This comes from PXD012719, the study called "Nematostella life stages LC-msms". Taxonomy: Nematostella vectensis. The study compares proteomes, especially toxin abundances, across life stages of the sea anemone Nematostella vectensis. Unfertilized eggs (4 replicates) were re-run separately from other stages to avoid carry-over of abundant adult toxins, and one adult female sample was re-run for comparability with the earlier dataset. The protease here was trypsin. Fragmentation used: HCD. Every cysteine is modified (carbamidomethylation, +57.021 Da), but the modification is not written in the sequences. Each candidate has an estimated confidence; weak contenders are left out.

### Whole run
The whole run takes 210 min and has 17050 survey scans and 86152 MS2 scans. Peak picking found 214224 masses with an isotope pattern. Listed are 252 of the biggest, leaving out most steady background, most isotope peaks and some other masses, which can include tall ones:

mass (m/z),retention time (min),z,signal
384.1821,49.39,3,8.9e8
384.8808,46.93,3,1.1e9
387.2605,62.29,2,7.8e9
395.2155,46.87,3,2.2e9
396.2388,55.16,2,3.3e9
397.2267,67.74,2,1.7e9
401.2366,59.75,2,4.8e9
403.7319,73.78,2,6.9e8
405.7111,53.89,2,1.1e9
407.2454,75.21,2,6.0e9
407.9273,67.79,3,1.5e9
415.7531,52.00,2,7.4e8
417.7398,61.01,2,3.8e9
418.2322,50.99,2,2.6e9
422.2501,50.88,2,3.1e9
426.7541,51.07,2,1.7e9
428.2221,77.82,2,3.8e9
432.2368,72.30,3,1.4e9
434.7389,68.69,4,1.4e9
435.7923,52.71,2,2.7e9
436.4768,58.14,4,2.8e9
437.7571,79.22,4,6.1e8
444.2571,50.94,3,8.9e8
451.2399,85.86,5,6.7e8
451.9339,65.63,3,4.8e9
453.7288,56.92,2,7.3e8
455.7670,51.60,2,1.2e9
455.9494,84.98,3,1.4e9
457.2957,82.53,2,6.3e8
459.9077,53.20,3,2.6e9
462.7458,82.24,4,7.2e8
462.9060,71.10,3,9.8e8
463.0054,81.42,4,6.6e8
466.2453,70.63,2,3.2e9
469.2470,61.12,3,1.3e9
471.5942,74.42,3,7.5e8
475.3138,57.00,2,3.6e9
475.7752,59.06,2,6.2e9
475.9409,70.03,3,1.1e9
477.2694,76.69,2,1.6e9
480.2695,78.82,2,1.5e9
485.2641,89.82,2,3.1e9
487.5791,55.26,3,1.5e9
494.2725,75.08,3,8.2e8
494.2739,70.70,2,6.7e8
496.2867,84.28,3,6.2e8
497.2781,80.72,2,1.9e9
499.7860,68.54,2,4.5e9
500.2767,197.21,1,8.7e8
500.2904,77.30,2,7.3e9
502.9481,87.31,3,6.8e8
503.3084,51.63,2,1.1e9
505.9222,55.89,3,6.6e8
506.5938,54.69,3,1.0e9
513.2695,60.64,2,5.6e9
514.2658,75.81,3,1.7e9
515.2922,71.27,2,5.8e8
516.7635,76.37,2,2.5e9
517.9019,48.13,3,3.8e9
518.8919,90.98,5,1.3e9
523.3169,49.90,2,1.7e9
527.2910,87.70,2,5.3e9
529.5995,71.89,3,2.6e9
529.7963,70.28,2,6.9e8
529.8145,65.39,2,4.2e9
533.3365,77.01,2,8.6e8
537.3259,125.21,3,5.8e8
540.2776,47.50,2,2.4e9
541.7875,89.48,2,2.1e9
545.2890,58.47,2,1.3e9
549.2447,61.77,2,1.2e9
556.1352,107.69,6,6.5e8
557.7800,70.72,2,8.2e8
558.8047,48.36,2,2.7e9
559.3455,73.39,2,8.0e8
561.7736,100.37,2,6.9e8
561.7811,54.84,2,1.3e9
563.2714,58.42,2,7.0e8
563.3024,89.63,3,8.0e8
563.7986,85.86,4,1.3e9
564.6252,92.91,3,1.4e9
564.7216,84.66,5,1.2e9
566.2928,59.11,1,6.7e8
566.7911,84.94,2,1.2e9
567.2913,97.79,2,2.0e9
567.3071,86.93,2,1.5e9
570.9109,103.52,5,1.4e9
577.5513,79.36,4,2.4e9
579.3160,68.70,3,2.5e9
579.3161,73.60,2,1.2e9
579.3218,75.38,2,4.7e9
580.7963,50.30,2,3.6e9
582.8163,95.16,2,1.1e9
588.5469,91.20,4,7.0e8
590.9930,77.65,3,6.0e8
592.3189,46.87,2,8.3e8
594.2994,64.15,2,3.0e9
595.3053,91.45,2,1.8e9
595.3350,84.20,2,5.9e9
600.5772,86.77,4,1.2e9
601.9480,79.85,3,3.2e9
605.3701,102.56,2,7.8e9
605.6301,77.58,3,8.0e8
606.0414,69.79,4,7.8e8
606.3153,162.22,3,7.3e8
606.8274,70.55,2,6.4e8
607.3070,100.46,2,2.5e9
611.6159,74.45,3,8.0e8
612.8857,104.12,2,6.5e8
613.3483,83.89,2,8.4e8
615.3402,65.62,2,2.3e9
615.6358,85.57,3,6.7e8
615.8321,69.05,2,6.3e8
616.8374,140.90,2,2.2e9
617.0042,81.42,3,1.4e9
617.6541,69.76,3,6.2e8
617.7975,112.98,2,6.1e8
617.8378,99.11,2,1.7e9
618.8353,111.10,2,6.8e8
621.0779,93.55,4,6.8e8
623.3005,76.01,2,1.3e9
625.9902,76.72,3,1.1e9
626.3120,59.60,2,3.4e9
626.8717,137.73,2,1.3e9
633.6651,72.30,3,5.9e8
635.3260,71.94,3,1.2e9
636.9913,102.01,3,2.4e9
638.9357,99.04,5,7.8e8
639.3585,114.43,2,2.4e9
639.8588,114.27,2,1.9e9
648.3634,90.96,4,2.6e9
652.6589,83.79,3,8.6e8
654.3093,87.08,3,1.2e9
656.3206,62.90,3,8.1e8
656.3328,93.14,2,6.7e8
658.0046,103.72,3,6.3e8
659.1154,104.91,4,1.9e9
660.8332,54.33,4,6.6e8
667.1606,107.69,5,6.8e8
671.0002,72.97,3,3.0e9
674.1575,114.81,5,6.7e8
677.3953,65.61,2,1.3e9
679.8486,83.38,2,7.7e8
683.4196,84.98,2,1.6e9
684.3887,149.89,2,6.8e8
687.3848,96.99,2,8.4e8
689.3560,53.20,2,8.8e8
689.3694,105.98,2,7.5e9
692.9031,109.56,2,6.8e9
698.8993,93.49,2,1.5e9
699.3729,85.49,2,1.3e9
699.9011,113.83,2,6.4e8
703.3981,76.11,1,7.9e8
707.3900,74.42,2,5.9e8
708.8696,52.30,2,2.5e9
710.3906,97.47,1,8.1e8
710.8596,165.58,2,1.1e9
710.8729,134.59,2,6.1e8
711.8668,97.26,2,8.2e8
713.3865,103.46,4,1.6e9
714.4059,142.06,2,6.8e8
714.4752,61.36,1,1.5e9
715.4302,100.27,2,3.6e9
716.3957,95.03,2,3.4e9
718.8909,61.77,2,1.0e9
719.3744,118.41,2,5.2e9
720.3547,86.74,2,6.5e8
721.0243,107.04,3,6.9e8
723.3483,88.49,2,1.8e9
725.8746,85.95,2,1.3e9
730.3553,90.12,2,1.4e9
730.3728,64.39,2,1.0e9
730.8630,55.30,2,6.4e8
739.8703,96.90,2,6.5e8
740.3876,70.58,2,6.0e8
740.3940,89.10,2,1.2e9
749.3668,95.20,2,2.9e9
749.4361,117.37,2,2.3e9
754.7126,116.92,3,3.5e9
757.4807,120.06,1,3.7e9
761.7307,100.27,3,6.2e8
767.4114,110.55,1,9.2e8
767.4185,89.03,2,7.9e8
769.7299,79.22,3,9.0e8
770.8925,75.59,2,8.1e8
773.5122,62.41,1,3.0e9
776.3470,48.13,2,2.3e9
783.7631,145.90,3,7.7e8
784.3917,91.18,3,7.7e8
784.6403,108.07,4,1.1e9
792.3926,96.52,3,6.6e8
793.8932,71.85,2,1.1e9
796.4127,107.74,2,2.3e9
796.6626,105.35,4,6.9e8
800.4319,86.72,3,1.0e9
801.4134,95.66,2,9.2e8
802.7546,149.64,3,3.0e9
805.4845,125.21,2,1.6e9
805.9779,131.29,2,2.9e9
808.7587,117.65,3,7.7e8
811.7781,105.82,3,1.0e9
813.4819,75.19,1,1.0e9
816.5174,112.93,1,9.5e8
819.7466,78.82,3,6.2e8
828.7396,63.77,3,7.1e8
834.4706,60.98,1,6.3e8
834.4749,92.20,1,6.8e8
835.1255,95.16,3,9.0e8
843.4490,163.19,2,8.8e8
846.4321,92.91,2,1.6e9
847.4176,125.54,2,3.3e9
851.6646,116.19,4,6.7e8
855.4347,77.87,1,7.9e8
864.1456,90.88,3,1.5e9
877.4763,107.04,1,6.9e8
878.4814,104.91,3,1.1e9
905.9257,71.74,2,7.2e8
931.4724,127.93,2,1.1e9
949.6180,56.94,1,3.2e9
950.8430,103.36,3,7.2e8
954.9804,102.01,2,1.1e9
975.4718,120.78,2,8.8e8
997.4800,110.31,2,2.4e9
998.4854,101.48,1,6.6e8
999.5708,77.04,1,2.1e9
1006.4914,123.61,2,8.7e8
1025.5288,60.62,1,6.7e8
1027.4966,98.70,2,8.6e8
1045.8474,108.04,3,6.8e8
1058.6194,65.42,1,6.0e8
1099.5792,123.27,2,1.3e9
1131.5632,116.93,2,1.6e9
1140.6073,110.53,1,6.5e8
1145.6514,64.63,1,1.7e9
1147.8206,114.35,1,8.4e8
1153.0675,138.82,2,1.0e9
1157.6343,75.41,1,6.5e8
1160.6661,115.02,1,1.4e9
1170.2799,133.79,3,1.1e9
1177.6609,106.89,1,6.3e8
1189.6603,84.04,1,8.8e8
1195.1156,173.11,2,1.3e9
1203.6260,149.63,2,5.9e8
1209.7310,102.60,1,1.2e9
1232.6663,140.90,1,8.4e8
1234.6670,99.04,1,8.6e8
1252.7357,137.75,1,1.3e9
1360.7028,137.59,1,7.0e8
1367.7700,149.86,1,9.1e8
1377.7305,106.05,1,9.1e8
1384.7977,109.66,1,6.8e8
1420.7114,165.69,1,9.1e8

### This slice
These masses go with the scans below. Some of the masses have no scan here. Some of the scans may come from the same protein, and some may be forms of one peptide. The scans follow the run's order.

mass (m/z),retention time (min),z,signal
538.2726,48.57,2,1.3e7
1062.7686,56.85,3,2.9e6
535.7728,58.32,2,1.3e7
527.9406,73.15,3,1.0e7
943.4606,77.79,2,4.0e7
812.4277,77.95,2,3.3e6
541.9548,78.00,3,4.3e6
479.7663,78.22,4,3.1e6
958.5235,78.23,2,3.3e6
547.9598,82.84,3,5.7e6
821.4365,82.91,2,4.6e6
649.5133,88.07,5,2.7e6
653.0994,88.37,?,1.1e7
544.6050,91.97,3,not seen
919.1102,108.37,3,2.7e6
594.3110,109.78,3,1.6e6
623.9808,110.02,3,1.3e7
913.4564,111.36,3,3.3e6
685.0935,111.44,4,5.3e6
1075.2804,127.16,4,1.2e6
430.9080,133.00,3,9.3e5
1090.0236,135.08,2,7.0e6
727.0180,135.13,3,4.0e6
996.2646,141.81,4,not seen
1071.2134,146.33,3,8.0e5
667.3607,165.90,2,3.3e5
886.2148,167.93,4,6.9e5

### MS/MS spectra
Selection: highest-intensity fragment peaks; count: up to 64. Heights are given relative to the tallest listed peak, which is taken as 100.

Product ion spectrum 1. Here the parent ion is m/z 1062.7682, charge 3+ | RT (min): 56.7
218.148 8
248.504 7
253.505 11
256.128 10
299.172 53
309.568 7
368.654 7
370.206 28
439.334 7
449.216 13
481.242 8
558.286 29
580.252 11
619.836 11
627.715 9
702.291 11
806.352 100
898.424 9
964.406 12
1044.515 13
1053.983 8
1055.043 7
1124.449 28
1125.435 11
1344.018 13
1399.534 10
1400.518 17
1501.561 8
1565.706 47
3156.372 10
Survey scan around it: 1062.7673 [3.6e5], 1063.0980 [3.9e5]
Interpretation: no peptide assigned

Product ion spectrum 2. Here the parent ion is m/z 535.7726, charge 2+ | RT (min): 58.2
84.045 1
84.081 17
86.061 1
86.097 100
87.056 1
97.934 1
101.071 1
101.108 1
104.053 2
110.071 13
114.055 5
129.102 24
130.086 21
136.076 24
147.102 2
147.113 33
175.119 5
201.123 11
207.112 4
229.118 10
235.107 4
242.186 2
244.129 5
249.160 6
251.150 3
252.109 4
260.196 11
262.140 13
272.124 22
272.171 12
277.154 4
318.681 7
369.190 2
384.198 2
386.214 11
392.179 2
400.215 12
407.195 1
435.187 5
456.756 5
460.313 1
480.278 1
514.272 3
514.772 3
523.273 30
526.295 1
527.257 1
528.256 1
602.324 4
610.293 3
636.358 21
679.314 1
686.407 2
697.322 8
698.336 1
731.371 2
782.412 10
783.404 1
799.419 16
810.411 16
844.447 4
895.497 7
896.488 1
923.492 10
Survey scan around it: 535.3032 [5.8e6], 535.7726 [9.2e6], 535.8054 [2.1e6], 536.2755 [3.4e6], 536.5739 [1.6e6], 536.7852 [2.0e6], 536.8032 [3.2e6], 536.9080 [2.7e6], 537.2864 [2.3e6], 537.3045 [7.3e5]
Interpretation: no reliable match

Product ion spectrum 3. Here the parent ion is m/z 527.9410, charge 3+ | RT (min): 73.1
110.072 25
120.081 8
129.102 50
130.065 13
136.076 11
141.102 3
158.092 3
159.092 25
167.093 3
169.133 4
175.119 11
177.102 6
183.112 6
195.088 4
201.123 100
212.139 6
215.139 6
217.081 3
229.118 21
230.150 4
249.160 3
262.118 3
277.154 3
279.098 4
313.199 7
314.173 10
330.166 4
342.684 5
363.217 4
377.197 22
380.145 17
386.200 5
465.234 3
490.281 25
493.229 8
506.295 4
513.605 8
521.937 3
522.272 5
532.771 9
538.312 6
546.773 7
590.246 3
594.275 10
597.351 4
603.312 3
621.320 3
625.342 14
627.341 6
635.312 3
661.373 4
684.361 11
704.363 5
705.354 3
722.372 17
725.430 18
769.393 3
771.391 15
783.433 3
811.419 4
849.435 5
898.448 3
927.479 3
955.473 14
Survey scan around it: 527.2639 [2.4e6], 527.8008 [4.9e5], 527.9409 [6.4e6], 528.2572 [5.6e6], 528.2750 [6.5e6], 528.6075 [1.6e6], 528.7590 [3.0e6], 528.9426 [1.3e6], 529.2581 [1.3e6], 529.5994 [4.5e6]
Interpretation: IVAHAWYNHIAMR (90%)
Ions assigned:
y1: 175.12
y3: 377.20
y4: 490.28
y5: 627.34
y5^2: 314.17
b8: 955.47
b9^2: 546.77
b10^2: 603.31
b12^2: 704.36
y1-17: 158.09
a8: 927.48
precursor-18^3: 521.94
precursor-17^3: 522.27
Imm-H: 110.07
Imm-Y: 136.08
Imm-W: 159.09

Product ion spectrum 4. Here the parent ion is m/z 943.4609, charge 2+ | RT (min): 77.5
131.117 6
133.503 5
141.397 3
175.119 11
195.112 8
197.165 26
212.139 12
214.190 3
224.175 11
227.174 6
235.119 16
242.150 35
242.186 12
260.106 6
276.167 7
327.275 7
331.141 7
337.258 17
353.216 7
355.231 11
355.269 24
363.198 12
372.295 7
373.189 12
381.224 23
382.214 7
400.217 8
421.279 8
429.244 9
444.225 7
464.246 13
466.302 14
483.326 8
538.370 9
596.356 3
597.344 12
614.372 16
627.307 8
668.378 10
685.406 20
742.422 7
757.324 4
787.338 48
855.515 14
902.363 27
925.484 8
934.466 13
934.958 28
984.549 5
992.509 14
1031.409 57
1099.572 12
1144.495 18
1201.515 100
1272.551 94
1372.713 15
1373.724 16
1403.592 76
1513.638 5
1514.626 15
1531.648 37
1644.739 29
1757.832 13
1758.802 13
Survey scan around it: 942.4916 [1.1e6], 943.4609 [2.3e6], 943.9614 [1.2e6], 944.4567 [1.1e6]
Interpretation: KLLQMAGIEDCYTSTR (99%)
Ions assigned:
y1: 175.12
y2: 276.17
y3: 363.20
y4: 464.25
y5: 627.31
y6: 787.34
y7: 902.36
y8: 1031.41
y9: 1144.50
y10: 1201.52
y11: 1272.55
y12: 1403.59
y13: 1531.65
y14: 1644.74
y15: 1757.83
b2: 242.19
b3: 355.27
b4: 483.33
b5: 614.37
b6: 685.41
b7: 742.42
b8: 855.52
b9: 984.55
b10: 1099.57
y13-18: 1513.64
y13-17: 1514.63
y13-18^2: 757.32
b2-18: 224.18
b3-18: 337.26
b4-17: 466.30
b5-18: 596.36
b5-17: 597.34
b6-17: 668.38
a2: 214.19
a3: 327.28
precursor-18^2: 934.47
precursor-17^2: 934.96
int(LL): 227.17
int(LQ): 242.15
int(QM): 260.11
int(QMA): 331.14
int(LLQ): 355.23
int(LQM): 373.19
int(LQMA): 444.23

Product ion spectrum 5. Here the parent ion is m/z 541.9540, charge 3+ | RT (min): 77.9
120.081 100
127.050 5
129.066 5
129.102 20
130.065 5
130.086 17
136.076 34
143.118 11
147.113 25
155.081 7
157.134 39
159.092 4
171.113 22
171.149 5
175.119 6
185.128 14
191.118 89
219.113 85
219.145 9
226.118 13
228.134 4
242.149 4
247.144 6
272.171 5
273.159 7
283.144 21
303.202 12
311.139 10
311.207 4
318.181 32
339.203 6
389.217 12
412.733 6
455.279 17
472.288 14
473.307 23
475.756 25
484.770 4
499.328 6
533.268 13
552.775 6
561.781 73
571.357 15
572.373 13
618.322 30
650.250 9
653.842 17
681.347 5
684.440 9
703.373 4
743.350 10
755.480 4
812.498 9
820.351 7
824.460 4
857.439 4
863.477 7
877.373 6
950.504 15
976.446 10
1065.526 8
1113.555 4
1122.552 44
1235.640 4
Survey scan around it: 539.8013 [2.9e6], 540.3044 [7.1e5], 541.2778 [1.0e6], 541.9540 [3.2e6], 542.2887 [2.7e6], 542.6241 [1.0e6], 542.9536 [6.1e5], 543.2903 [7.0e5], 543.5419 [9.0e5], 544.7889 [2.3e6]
Interpretation: AFVAIGDSN[Ammonia-loss]GHVGLGVK (70%) or something unlisted (30%)
Ions assigned:
y1: 147.11
y3: 303.20
y5: 473.31
y6: 572.37
y9: 863.48
y10: 950.50
y10^2: 475.76
y11: 1065.53
y11^2: 533.27
y12: 1122.55
y12^2: 561.78
y13: 1235.64
y13^2: 618.32
y14^2: 653.84
y15^2: 703.37
b2: 219.11
b3: 318.18
b4: 389.22
y1-18: 129.10
y1-17: 130.09
y12-18^2: 552.78
a2: 191.12
int(VA-28): 143.12
int(AI-28): 157.13
int(VA): 171.11
int(AI): 185.13
int(GLG): 228.13
int(AIG): 242.15
int(FV): 247.14
Imm-F: 120.08

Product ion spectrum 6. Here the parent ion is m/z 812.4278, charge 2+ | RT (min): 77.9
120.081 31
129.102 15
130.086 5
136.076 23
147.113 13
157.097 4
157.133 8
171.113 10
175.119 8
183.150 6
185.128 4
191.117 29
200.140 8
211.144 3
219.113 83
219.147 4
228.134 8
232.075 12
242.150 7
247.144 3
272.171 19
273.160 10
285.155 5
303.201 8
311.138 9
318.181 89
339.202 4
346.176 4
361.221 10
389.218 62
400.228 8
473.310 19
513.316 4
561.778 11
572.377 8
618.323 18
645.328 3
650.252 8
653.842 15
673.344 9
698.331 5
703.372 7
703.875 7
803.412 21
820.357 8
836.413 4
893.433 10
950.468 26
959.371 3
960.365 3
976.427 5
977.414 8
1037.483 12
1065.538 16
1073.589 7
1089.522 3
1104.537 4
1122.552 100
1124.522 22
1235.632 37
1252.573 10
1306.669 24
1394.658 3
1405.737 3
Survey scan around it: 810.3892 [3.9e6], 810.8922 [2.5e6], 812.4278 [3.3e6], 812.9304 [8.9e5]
Interpretation: AFVAIGDSN[Ammonia-loss]GHVGLGVK (70%) or something unlisted (30%)
Ions assigned:
y1: 147.11
y3: 303.20
y5: 473.31
y6: 572.38
y11: 1065.54
y12: 1122.55
y12^2: 561.78
y13: 1235.63
y13^2: 618.32
y14: 1306.67
y14^2: 653.84
y15: 1405.74
y15^2: 703.37
b2: 219.11
b3: 318.18
b4: 389.22
y1-18: 129.10
y1-17: 130.09
y12-18: 1104.54
y14-17^2: 645.33
a2: 191.12
a4: 361.22
precursor-18^2: 803.41
int(VG): 157.10
int(AI-28): 157.13
int(VA): 171.11
int(AI): 185.13
int(FV-28): 219.15
int(GLG): 228.13
int(AIG): 242.15
int(FV): 247.14
Imm-F: 120.08
y15^2+i: 703.88

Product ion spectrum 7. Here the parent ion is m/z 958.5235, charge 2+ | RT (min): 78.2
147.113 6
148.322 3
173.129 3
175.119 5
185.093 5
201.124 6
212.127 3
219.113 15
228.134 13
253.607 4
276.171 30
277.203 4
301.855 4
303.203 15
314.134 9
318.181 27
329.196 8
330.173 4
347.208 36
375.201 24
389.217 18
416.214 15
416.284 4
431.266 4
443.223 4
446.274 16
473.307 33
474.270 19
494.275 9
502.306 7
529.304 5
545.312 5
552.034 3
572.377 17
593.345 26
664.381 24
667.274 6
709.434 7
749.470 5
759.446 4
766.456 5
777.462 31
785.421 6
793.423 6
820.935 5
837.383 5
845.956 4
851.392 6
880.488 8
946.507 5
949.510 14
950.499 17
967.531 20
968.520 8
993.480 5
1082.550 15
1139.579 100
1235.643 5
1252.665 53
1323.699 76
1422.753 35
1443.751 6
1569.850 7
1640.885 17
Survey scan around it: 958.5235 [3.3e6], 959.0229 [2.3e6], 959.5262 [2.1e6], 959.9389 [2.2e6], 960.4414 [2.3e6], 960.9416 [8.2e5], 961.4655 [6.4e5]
Interpretation: FKAFVAIGDSNGHVGLGVK (99%)
Ions assigned:
y1: 147.11
y3: 303.20
y4: 416.28
y5: 473.31
y6: 572.38
y7: 709.43
y8: 766.46
y9: 880.49
y10: 967.53
y11: 1082.55
y12: 1139.58
y13: 1252.67
y14: 1323.70
y15: 1422.75
y16: 1569.85
y16^2: 785.42
y17: 1640.89
y17^2: 820.94
b2: 276.17
b3: 347.21
b4: 494.28
b5: 593.35
b6: 664.38
b7: 777.46
b9: 949.51
b14: 1443.75
y10-17: 950.50
y13-17: 1235.64
b3-18: 329.20
b7-18: 759.45
a7: 749.47
int(AF): 219.11
int(GLG): 228.13
int(AFV): 318.18
int(AFVA): 389.22
int(FVAI): 431.27
int(KAFV): 446.27

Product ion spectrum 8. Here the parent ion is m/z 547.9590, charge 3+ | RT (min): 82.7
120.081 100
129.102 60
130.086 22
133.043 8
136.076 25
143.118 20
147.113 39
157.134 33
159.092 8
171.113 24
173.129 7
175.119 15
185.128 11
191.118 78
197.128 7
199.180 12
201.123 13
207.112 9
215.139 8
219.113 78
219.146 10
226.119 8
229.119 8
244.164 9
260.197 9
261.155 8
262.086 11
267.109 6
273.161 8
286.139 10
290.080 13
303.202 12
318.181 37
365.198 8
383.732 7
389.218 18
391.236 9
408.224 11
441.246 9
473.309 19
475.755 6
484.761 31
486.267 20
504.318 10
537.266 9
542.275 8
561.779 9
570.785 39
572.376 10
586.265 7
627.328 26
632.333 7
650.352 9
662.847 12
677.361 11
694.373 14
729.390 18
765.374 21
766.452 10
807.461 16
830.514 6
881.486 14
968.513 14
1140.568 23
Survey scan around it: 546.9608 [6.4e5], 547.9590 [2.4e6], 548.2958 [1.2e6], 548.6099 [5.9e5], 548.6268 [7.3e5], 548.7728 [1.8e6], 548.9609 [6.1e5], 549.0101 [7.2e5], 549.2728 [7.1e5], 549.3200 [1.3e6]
Compared with scan 7, this peptide measures about 274.18 Da lighter. Shared peaks include that scan's y1, y3, y5, y6 and y8.
Interpretation: AFVAIGDSN[Deamidated]GHVGLGVK (99%)
Ions assigned:
y1: 147.11
y3: 303.20
y5: 473.31
y6: 572.38
y8: 766.45
y8^2: 383.73
y9: 881.49
y9^2: 441.25
y10: 968.51
y10^2: 484.76
y11^2: 542.28
y12: 1140.57
y12^2: 570.79
y13^2: 627.33
y14^2: 662.85
b2: 219.11
b3: 318.18
b4: 389.22
y1-18: 129.10
y1-17: 130.09
y10-18^2: 475.76
y12-18^2: 561.78
a2: 191.12
int(VA-28): 143.12
int(AI-28): 157.13
int(VA): 171.11
int(AI): 185.13
int(IGD): 286.14
Imm-F: 120.08

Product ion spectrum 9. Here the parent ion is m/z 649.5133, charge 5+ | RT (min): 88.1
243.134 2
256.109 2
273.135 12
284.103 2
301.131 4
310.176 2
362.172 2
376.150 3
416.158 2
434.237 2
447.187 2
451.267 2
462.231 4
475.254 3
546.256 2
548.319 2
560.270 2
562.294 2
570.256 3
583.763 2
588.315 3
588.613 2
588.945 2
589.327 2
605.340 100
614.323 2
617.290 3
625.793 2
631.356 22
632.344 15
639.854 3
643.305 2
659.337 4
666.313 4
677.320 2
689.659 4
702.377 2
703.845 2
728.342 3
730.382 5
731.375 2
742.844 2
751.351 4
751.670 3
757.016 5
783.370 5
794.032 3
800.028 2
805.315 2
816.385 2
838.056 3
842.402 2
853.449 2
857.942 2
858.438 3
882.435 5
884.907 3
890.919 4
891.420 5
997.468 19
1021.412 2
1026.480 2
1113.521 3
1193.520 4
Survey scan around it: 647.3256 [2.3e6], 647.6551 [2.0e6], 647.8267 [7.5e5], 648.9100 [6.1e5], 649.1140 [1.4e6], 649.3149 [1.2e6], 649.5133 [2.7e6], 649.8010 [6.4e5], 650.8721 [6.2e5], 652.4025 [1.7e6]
Interpretation: LGIPDYALESDGGAIHFPHHSTTFNTGTER selected as M+3 (90%)
Ions assigned:
y4: 462.23
y6: 677.32
y9: 1026.48
y10: 1113.52
y11^2: 625.79
y13^2: 742.84
y14^2: 816.39
y15^2: 884.91
y19^3: 689.66
y21^3: 757.02
y22^3: 800.03
b6: 659.34
b7: 730.38
y5-17: 546.26
y5-18^2: 273.14
a7: 702.38

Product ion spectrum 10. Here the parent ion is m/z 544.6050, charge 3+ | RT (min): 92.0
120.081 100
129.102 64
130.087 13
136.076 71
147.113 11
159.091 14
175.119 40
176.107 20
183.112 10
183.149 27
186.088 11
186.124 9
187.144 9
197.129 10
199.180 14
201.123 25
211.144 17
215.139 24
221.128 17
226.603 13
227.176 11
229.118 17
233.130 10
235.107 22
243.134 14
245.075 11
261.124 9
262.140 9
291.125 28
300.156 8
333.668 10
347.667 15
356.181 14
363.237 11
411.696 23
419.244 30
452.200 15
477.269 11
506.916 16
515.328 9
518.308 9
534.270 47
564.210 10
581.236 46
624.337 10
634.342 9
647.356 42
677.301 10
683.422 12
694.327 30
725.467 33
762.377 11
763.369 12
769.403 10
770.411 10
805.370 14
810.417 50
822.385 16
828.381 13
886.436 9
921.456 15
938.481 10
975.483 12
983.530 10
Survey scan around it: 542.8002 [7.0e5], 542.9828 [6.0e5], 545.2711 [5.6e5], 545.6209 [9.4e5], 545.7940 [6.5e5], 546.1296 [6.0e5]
Interpretation: [Carbamyl]-RHDELQYLDMIR (90%)
Ions assigned:
y1: 175.12
y3: 419.24
y4: 534.27
y5: 647.36
y6: 810.42
y7: 938.48
b3: 452.20
b3^2: 226.60
b4^2: 291.13
b5: 694.33
b5^2: 347.67
b6: 822.39
b6^2: 411.70
y7-17: 921.46
b4-17: 564.21
b5-17: 677.30
int(LD-28): 201.12
int(EL-28): 215.14
int(LD): 229.12
int(EL): 243.13
int(DE): 245.08
Imm-Y: 136.08

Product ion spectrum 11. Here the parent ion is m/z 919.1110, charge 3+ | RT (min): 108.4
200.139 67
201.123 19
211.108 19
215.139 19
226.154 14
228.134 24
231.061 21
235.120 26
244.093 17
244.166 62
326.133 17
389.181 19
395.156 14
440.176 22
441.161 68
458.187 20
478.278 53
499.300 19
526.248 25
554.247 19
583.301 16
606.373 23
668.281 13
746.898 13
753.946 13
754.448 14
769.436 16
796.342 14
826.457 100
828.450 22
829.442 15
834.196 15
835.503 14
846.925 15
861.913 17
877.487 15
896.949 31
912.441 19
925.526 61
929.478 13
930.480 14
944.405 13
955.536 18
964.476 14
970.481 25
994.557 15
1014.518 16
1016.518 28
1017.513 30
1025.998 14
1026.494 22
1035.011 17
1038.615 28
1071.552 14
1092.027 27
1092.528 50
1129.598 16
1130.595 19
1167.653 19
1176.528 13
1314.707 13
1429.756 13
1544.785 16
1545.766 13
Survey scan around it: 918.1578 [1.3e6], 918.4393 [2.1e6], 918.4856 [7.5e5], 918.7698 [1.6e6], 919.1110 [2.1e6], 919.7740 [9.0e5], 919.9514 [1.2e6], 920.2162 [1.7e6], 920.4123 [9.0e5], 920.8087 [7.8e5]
Interpretation: QVDDIDQFTFDDFEIVGYKPHPK selected as M+2 (99%)
Ions assigned:
y2: 244.17
y4: 478.28
y5: 606.37
y6: 769.44
y7: 826.46
y8: 925.53
y9: 1038.62
y10: 1167.65
y12: 1429.76
y13: 1544.79
y15^2: 896.95
y16^2: 970.48
y18^2: 1092.03
b2: 228.13
b4: 458.19
y2-18: 226.15
y17-17^2: 1026.00
b2-17: 211.11
b3-17: 326.13
b4-18: 440.18
b4-17: 441.16
b5-17: 554.25
b7-18: 796.34
b8-17: 944.41
a2: 200.14
precursor-18^3: 912.44
int(DD): 231.06
int(PH): 235.12
int(DQ): 244.09
y17-17^2+i: 1026.49
y18^2+i: 1092.53

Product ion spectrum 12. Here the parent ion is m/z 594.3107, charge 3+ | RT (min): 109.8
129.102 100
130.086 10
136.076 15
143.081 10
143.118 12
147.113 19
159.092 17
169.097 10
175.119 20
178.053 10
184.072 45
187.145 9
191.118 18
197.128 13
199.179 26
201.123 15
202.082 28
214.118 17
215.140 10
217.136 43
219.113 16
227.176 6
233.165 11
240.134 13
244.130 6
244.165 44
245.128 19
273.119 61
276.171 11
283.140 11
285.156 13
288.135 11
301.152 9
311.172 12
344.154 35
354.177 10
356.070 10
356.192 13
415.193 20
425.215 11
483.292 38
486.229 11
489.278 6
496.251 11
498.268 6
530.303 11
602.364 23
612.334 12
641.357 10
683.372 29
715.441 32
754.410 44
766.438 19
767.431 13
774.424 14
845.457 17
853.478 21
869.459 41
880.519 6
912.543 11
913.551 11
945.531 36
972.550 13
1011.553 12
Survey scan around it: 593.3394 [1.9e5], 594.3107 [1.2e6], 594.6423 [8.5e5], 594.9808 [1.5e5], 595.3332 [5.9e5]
Interpretation: [Carbamyl]-SAAAAAAAAASAVAAEPAAPK (90%)
Ions assigned:
y1: 147.11
y2: 244.17
y5: 483.29
y6: 612.33
y7: 683.37
y8: 754.41
y9: 853.48
y11: 1011.55
b2: 202.08
b3: 273.12
b4: 344.15
b5: 415.19
b6: 486.23
y1-18: 129.10
y1-17: 130.09
b2-18: 184.07
int(AAA): 214.12
int(PAA): 240.13
int(AAAA): 285.16
int(AAAS): 301.15

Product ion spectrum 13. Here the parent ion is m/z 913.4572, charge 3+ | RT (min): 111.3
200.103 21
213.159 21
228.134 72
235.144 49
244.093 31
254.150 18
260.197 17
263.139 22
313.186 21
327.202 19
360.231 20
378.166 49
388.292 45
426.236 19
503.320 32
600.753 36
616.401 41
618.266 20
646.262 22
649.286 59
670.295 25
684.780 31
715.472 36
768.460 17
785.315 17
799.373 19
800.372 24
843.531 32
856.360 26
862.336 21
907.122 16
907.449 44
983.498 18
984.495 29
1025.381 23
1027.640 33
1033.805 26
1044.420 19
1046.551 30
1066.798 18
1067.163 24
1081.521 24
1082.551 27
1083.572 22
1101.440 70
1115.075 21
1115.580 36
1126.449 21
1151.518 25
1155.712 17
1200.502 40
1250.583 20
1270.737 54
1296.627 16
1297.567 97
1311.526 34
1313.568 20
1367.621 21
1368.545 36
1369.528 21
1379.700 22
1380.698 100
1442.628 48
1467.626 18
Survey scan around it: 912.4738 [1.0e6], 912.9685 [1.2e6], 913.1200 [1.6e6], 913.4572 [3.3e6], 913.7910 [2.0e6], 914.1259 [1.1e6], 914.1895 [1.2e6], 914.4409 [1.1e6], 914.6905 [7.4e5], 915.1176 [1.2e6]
Interpretation: YVDMHTDYTGQGVDQLAQVIDKIK selected as M+1 (99%)
Ions assigned:
y2: 260.20
y3: 388.29
y4: 503.32
y5: 616.40
y6: 715.47
y7: 843.53
y9: 1027.64
y10: 1155.71
y11: 1270.74
y19^2: 1046.55
y20^2: 1115.08
b2: 263.14
b3: 378.17
b5: 646.26
b7: 862.34
b9: 1126.45
b11: 1311.53
b12: 1368.55
b12^2: 684.78
b13: 1467.63
a2: 235.14
a5: 618.27
precursor-18^3: 907.12
precursor-17^3: 907.45
int(QLA): 313.19
y20^2+i: 1115.58

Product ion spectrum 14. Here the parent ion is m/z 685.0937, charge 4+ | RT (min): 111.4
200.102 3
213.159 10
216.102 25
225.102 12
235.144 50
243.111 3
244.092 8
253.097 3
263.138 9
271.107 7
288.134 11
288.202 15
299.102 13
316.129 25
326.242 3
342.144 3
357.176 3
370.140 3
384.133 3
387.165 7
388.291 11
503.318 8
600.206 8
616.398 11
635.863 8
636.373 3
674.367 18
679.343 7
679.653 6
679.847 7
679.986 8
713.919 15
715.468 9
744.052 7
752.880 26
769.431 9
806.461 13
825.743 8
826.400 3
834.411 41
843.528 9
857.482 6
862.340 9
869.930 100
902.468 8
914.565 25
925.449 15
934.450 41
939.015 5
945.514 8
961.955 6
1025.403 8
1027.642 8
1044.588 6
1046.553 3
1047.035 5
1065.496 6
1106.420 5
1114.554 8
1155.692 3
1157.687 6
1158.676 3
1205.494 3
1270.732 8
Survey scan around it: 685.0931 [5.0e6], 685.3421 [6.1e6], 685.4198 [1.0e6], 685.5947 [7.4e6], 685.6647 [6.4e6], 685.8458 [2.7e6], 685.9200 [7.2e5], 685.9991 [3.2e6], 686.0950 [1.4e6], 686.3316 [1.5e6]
Interpretation: YVDMHTDYTGQGVDQLAQVIDKIK (99%)
Ions assigned:
y3: 388.29
y4: 503.32
y5: 616.40
y6: 715.47
y7: 843.53
y8: 914.57
y9: 1027.64
y10: 1155.69
y11: 1270.73
y11^2: 635.86
y13^2: 713.92
y15^2: 806.46
y19^2: 1046.55
y22^3: 825.74
b2: 263.14
b7: 862.34
b8: 1025.40
y14-17^2: 769.43
a2: 235.14
int(DQL): 357.18
int(DMH): 384.13

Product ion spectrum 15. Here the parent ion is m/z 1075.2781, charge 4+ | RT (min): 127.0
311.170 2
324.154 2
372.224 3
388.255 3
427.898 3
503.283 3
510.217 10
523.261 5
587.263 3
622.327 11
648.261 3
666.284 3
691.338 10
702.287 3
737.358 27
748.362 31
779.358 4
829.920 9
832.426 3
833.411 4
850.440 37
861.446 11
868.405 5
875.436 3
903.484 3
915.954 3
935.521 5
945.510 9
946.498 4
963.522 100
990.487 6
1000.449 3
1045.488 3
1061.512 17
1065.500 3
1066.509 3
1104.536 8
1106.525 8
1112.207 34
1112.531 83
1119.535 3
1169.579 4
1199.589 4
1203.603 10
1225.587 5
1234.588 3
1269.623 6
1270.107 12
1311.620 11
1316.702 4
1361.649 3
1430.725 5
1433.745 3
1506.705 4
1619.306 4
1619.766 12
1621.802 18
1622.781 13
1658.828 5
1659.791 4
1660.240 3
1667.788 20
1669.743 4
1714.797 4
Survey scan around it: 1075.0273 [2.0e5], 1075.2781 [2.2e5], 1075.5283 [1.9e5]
Interpretation: HSNALVDILPPEADSSIAMLTN[Deamidated]EEKPNVSYAEIGGMDIQK (55%) or HSNALVDILPPEADSSIAMLTNEEKPN[Deamidated]VSYAEIGGMDIQK (35%)
Ions assigned (top candidate):
y3: 388.26
y4: 503.28
y6: 691.34
y7: 748.36
y8: 861.45
y9: 990.49
y10: 1061.51
y12: 1311.62
y15: 1621.80
y16^2: 875.44
y20^2: 1112.53
y22^2: 1234.59
y23^2: 1270.11
y28^2: 1506.71
y30^2: 1619.77
b5: 523.26
b6: 622.33
b7: 737.36
b8: 850.44
b9: 963.52
b18^2: 915.95
b30^2: 1619.31
y22-18^2: 1225.59
y25-17^2: 1361.65
y31-17^2: 1659.79
b8-18: 832.43
b8-17: 833.41
b9-18: 945.51
b9-17: 946.50
b12-17: 1269.62
int(PNV): 311.17
int(PPE): 324.15
int(PPEAD): 510.22

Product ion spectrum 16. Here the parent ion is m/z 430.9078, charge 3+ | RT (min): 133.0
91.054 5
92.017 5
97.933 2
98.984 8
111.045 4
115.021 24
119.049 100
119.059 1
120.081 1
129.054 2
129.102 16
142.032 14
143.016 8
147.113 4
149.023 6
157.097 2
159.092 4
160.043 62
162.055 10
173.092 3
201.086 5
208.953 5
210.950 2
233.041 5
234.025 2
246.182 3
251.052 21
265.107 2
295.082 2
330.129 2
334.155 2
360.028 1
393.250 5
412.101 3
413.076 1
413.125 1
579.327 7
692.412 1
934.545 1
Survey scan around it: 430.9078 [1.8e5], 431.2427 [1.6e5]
Interpretation: GVAEELLWFVK (90%)
Ions assigned:
y1: 147.11
y2: 246.18
y3: 393.25
y4: 579.33
y5: 692.41
y7: 934.55
b2: 157.10
a2: 129.10
Imm-F: 120.08
Imm-W: 159.09

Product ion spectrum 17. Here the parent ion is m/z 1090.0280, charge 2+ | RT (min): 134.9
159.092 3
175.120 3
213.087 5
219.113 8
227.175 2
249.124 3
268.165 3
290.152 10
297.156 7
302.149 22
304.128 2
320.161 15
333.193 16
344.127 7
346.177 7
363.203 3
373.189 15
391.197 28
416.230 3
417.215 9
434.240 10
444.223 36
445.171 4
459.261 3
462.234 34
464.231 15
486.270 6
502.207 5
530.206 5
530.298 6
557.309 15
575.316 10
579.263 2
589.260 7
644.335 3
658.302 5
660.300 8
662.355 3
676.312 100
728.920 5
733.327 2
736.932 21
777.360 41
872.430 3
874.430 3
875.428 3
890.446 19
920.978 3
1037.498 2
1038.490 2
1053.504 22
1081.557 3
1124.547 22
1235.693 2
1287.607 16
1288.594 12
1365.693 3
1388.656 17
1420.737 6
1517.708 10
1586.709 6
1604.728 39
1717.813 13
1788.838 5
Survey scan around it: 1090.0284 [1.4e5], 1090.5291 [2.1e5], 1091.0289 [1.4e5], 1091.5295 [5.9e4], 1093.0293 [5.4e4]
Interpretation: ATFAAISETYAYLTPDMWK (98%)
Ions assigned:
y2: 333.19
y3: 464.23
y4: 579.26
y5: 676.31
y6: 777.36
y7: 890.45
y8: 1053.50
y9: 1124.55
y10: 1287.61
y11: 1388.66
y12: 1517.71
y13: 1604.73
y14: 1717.81
y15: 1788.84
b3: 320.16
b4: 391.20
b5: 462.23
b6: 575.32
b7: 662.36
y5-18: 658.30
y7-18: 872.43
y13-18: 1586.71
b3-18: 302.15
b4-18: 373.19
b5-18: 444.22
b6-18: 557.31
b7-18: 644.34
b9-18: 874.43
b10-18: 1037.50
a4: 363.20
a5: 434.24
int(PD): 213.09
int(FA): 219.11
int(TF): 249.12
int(FAA): 290.15
int(PDM): 344.13
int(PDMW): 530.21
Imm-W: 159.09
b9-18+i: 875.43

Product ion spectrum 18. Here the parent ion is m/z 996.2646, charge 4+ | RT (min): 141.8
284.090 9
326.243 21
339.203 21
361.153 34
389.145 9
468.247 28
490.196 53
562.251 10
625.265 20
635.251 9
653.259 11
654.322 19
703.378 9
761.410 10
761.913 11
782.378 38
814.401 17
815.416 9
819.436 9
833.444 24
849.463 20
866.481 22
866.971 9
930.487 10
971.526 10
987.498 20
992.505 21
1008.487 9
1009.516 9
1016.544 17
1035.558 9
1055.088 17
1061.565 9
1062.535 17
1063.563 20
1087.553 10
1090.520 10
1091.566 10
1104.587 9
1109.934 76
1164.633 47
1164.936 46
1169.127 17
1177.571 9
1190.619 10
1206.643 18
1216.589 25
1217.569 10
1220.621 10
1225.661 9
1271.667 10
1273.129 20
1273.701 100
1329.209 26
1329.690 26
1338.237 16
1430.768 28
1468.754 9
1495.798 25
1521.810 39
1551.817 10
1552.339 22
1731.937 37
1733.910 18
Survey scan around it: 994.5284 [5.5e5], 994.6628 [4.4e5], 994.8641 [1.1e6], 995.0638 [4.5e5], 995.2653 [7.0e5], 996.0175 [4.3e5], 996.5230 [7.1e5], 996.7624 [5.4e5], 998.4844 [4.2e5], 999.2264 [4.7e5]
Interpretation: TCVEYPQLEWQPLLDTFKPLPFAGFSKEEQLLR selected as M+2 (90%)
Ions assigned:
y10: 1206.64
y13: 1521.81
y13^2: 761.41
y15: 1731.94
y15^2: 866.48
y18^3: 703.38
y22^2: 1273.70
y22^3: 849.46
y24^2: 1430.77
y26^2: 1551.82
y28^3: 1109.93
y31^4: 930.49
b3: 361.15
b4: 490.20
b5: 653.26
y23-17^2: 1329.21
b5-18: 635.25
a5: 625.27
int(PQL): 339.20
int(CVE): 389.15
int(PQLE): 468.25
int(PQLEW): 654.32
int(PQLEWQ): 782.38
y13^2+i: 761.91

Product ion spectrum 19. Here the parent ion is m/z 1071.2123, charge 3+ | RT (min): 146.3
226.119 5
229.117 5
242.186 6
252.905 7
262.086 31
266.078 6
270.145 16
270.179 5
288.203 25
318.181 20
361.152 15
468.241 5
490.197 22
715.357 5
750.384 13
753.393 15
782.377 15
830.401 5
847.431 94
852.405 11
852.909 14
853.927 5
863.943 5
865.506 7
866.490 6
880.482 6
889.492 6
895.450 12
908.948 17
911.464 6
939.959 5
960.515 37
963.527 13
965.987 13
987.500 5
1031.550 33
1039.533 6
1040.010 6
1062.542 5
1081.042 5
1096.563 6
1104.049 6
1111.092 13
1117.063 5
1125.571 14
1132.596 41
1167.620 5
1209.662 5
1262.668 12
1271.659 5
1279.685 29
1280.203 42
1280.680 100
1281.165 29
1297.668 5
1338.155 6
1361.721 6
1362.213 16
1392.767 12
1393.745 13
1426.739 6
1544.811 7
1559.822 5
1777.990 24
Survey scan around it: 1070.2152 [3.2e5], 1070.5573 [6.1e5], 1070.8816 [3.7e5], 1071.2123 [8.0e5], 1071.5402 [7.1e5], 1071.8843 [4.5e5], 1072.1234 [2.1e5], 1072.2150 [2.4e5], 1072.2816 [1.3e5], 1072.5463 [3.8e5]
Interpretation: TCVEYPQLEWQPLLDTFKPLPFAGFSK (90%)
Ions assigned:
y7: 753.39
y8: 866.49
y9: 963.53
y16: 1777.99
y16^2: 889.49
y19^2: 1111.09
y20^2: 1167.62
y22^2: 1280.20
y23^2: 1361.72
b2: 262.09
b3: 361.15
b4: 490.20
y16-18^2: 880.48
y22-17^2: 1271.66
y23^2+i: 1362.21

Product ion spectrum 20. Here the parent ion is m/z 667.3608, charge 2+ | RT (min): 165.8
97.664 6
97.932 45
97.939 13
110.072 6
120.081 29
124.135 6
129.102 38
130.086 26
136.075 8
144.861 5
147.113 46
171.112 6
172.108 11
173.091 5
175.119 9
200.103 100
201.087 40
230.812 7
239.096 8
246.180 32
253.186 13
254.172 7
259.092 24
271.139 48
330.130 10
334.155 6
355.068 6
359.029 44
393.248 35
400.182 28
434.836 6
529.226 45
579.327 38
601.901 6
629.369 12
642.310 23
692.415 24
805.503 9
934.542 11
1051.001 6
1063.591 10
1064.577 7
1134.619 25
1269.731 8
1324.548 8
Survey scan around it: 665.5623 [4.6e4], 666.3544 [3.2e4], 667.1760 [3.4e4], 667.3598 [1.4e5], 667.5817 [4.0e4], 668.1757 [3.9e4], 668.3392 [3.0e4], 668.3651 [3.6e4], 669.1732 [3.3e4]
Relative to scan 16, the neutral mass is about 43.01 Da heavier. Shared peaks include scan 16's y1, y2, y3, y4, y5 and y7. Moved by the same mass: scan 16's b2 to 200.10.
Interpretation: [Carbamyl]-GVAEELLWFVK (90%)
Ions assigned:
y1: 147.11
y2: 246.18
y3: 393.25
y4: 579.33
y5: 692.42
y6: 805.50
y7: 934.54
y8: 1063.59
y9: 1134.62
b2: 200.10
b3: 271.14
b4: 400.18
b5: 529.23
b6: 642.31
y1-18: 129.10
y1-17: 130.09
a2: 172.11
int(VA): 171.11
int(AE-28): 173.09
int(AE): 201.09
int(EE): 259.09
int(AEE): 330.13
int(WF): 334.16
Imm-F: 120.08

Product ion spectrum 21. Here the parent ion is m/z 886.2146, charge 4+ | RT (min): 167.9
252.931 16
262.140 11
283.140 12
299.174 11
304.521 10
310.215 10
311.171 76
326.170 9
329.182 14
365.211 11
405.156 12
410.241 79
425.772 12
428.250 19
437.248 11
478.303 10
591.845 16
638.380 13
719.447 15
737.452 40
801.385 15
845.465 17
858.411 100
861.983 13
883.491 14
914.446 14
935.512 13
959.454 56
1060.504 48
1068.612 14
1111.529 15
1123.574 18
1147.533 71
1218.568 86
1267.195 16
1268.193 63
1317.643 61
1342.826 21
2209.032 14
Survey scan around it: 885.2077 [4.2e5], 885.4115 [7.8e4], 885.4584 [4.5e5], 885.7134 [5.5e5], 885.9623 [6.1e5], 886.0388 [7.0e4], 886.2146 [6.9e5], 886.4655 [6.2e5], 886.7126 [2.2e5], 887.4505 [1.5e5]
Interpretation: IQSVPLVIGQFLEAVDQNTGIVASTTGSNYYVR selected as M+2 (75%) or IQSVPLVIGQFLEAVDQN[Deamidated]TGIVASTTGSNYYVR selected as M+1 (10%) or something unlisted (15%)
Ions assigned (top candidate):
y3: 437.25
y6: 801.39
y7: 858.41
y8: 959.45
y9: 1060.50
y10: 1147.53
y11: 1218.57
y12: 1317.64
b3: 329.18
b4: 428.25
b6: 638.38
b7: 737.45
b3-18: 311.17
b4-18: 410.24
b7-18: 719.45

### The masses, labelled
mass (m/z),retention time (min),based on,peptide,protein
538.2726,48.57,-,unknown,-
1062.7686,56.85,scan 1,unknown,-
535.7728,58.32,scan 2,unknown,-
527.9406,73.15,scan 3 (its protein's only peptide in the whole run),IVAHAWYNHIAMR,F5/8 type C domain-containing protein (A7RSQ8) (rests on one peptide)
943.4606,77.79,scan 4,KLLQMAGIEDCYTSTR,Small ribosomal subunit protein uS5 (A7RJJ7)
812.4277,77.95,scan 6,AFVAIGDSN[Ammonia-loss]GHVGLGVK (uncertain),"Small ribosomal subunit protein uS5 (A7RJJ7), if the peptide is right"
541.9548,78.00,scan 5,AFVAIGDSN[Ammonia-loss]GHVGLGVK (uncertain),"Small ribosomal subunit protein uS5 (A7RJJ7), if the peptide is right"
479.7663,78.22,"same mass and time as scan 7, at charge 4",FKAFVAIGDSNGHVGLGVK,Small ribosomal subunit protein uS5 (A7RJJ7)
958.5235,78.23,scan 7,FKAFVAIGDSNGHVGLGVK,Small ribosomal subunit protein uS5 (A7RJJ7)
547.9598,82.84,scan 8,AFVAIGDSN[Deamidated]GHVGLGVK,Small ribosomal subunit protein uS5 (A7RJJ7)
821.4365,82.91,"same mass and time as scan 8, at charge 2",AFVAIGDSN[Deamidated]GHVGLGVK,Small ribosomal subunit protein uS5 (A7RJJ7)
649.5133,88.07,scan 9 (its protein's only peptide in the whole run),LGIPDYALESDGGAIHFPHHSTTFNTGTER selected as M+3,SUN domain-containing protein (A7S8D4) (rests on one peptide)
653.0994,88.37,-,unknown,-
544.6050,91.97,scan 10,[Carbamyl]-RHDELQYLDMIR,Thymidylate synthase (A7RH38)
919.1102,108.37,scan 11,QVDDIDQFTFDDFEIVGYKPHPK selected as M+2,Thymidylate synthase (A7RH38)
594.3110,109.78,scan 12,[Carbamyl]-SAAAAAAAAASAVAAEPAAPK,Small ribosomal subunit protein uS5 (A7RJJ7)
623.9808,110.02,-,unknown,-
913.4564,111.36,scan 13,YVDMHTDYTGQGVDQLAQVIDKIK selected as M+1,Thymidylate synthase (A7RH38)
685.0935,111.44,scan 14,YVDMHTDYTGQGVDQLAQVIDKIK,Thymidylate synthase (A7RH38)
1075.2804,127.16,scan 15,HSNALVDILPPEADSSIAMLTN[Deamidated]EEKPNVSYAEIGGMDIQK (site uncertain),26S proteasome regulatory subunit 6B (A7RYL2)
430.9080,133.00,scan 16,GVAEELLWFVK,Thymidylate synthase (A7RH38)
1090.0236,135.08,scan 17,ATFAAISETYAYLTPDMWK,Small ribosomal subunit protein uS5 (A7RJJ7)
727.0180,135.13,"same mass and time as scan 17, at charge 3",ATFAAISETYAYLTPDMWK,Small ribosomal subunit protein uS5 (A7RJJ7)
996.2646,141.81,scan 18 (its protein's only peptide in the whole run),TCVEYPQLEWQPLLDTFKPLPFAGFSKEEQLLR selected as M+2,Dipeptidyl peptidase 9 (A7RPQ4) (rests on one peptide)
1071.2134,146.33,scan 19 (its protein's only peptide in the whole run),TCVEYPQLEWQPLLDTFKPLPFAGFSK,Dipeptidyl peptidase 9 (A7RPQ4) (rests on one peptide)
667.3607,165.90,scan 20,[Carbamyl]-GVAEELLWFVK,Thymidylate synthase (A7RH38)
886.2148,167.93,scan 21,IQSVPLVIGQFLEAVDQNTGIVASTTGSNYYVR selected as M+2 (uncertain),26S proteasome regulatory subunit 6B (A7RYL2)

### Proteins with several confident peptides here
- Scans 4, 7, 8, 12 and 17: 5 peptides of Small ribosomal subunit protein uS5 (NEMVEDRAFT_v1g178799, A7RJJ7). These scans cover residues 108-126, 196-211, 223-241 and 266-286 of its 288 residues. Scans 5 and 6 may belong here too.
- Scans 10, 11, 13, 14, 16 and 20: 4 peptides of Thymidylate synthase (NEMVEDRAFT_v1g227987, A7RH38). These scans cover residues 19-30, 76-86, 139-162 and 277-299 of its 306 residues.
- Scans 15 and 21: 2 peptides of 26S proteasome regulatory subunit 6B (NEMVEDRAFT_v1g236753, A7RYL2). These scans cover residues 81-113 and 134-173 of its 417 residues.
- Scans 18 and 19: 2 peptides of Dipeptidyl peptidase 9 (NEMVEDRAFT_v1g161332, A7RPQ4). These scans cover residues 85-117 of its 847 residues.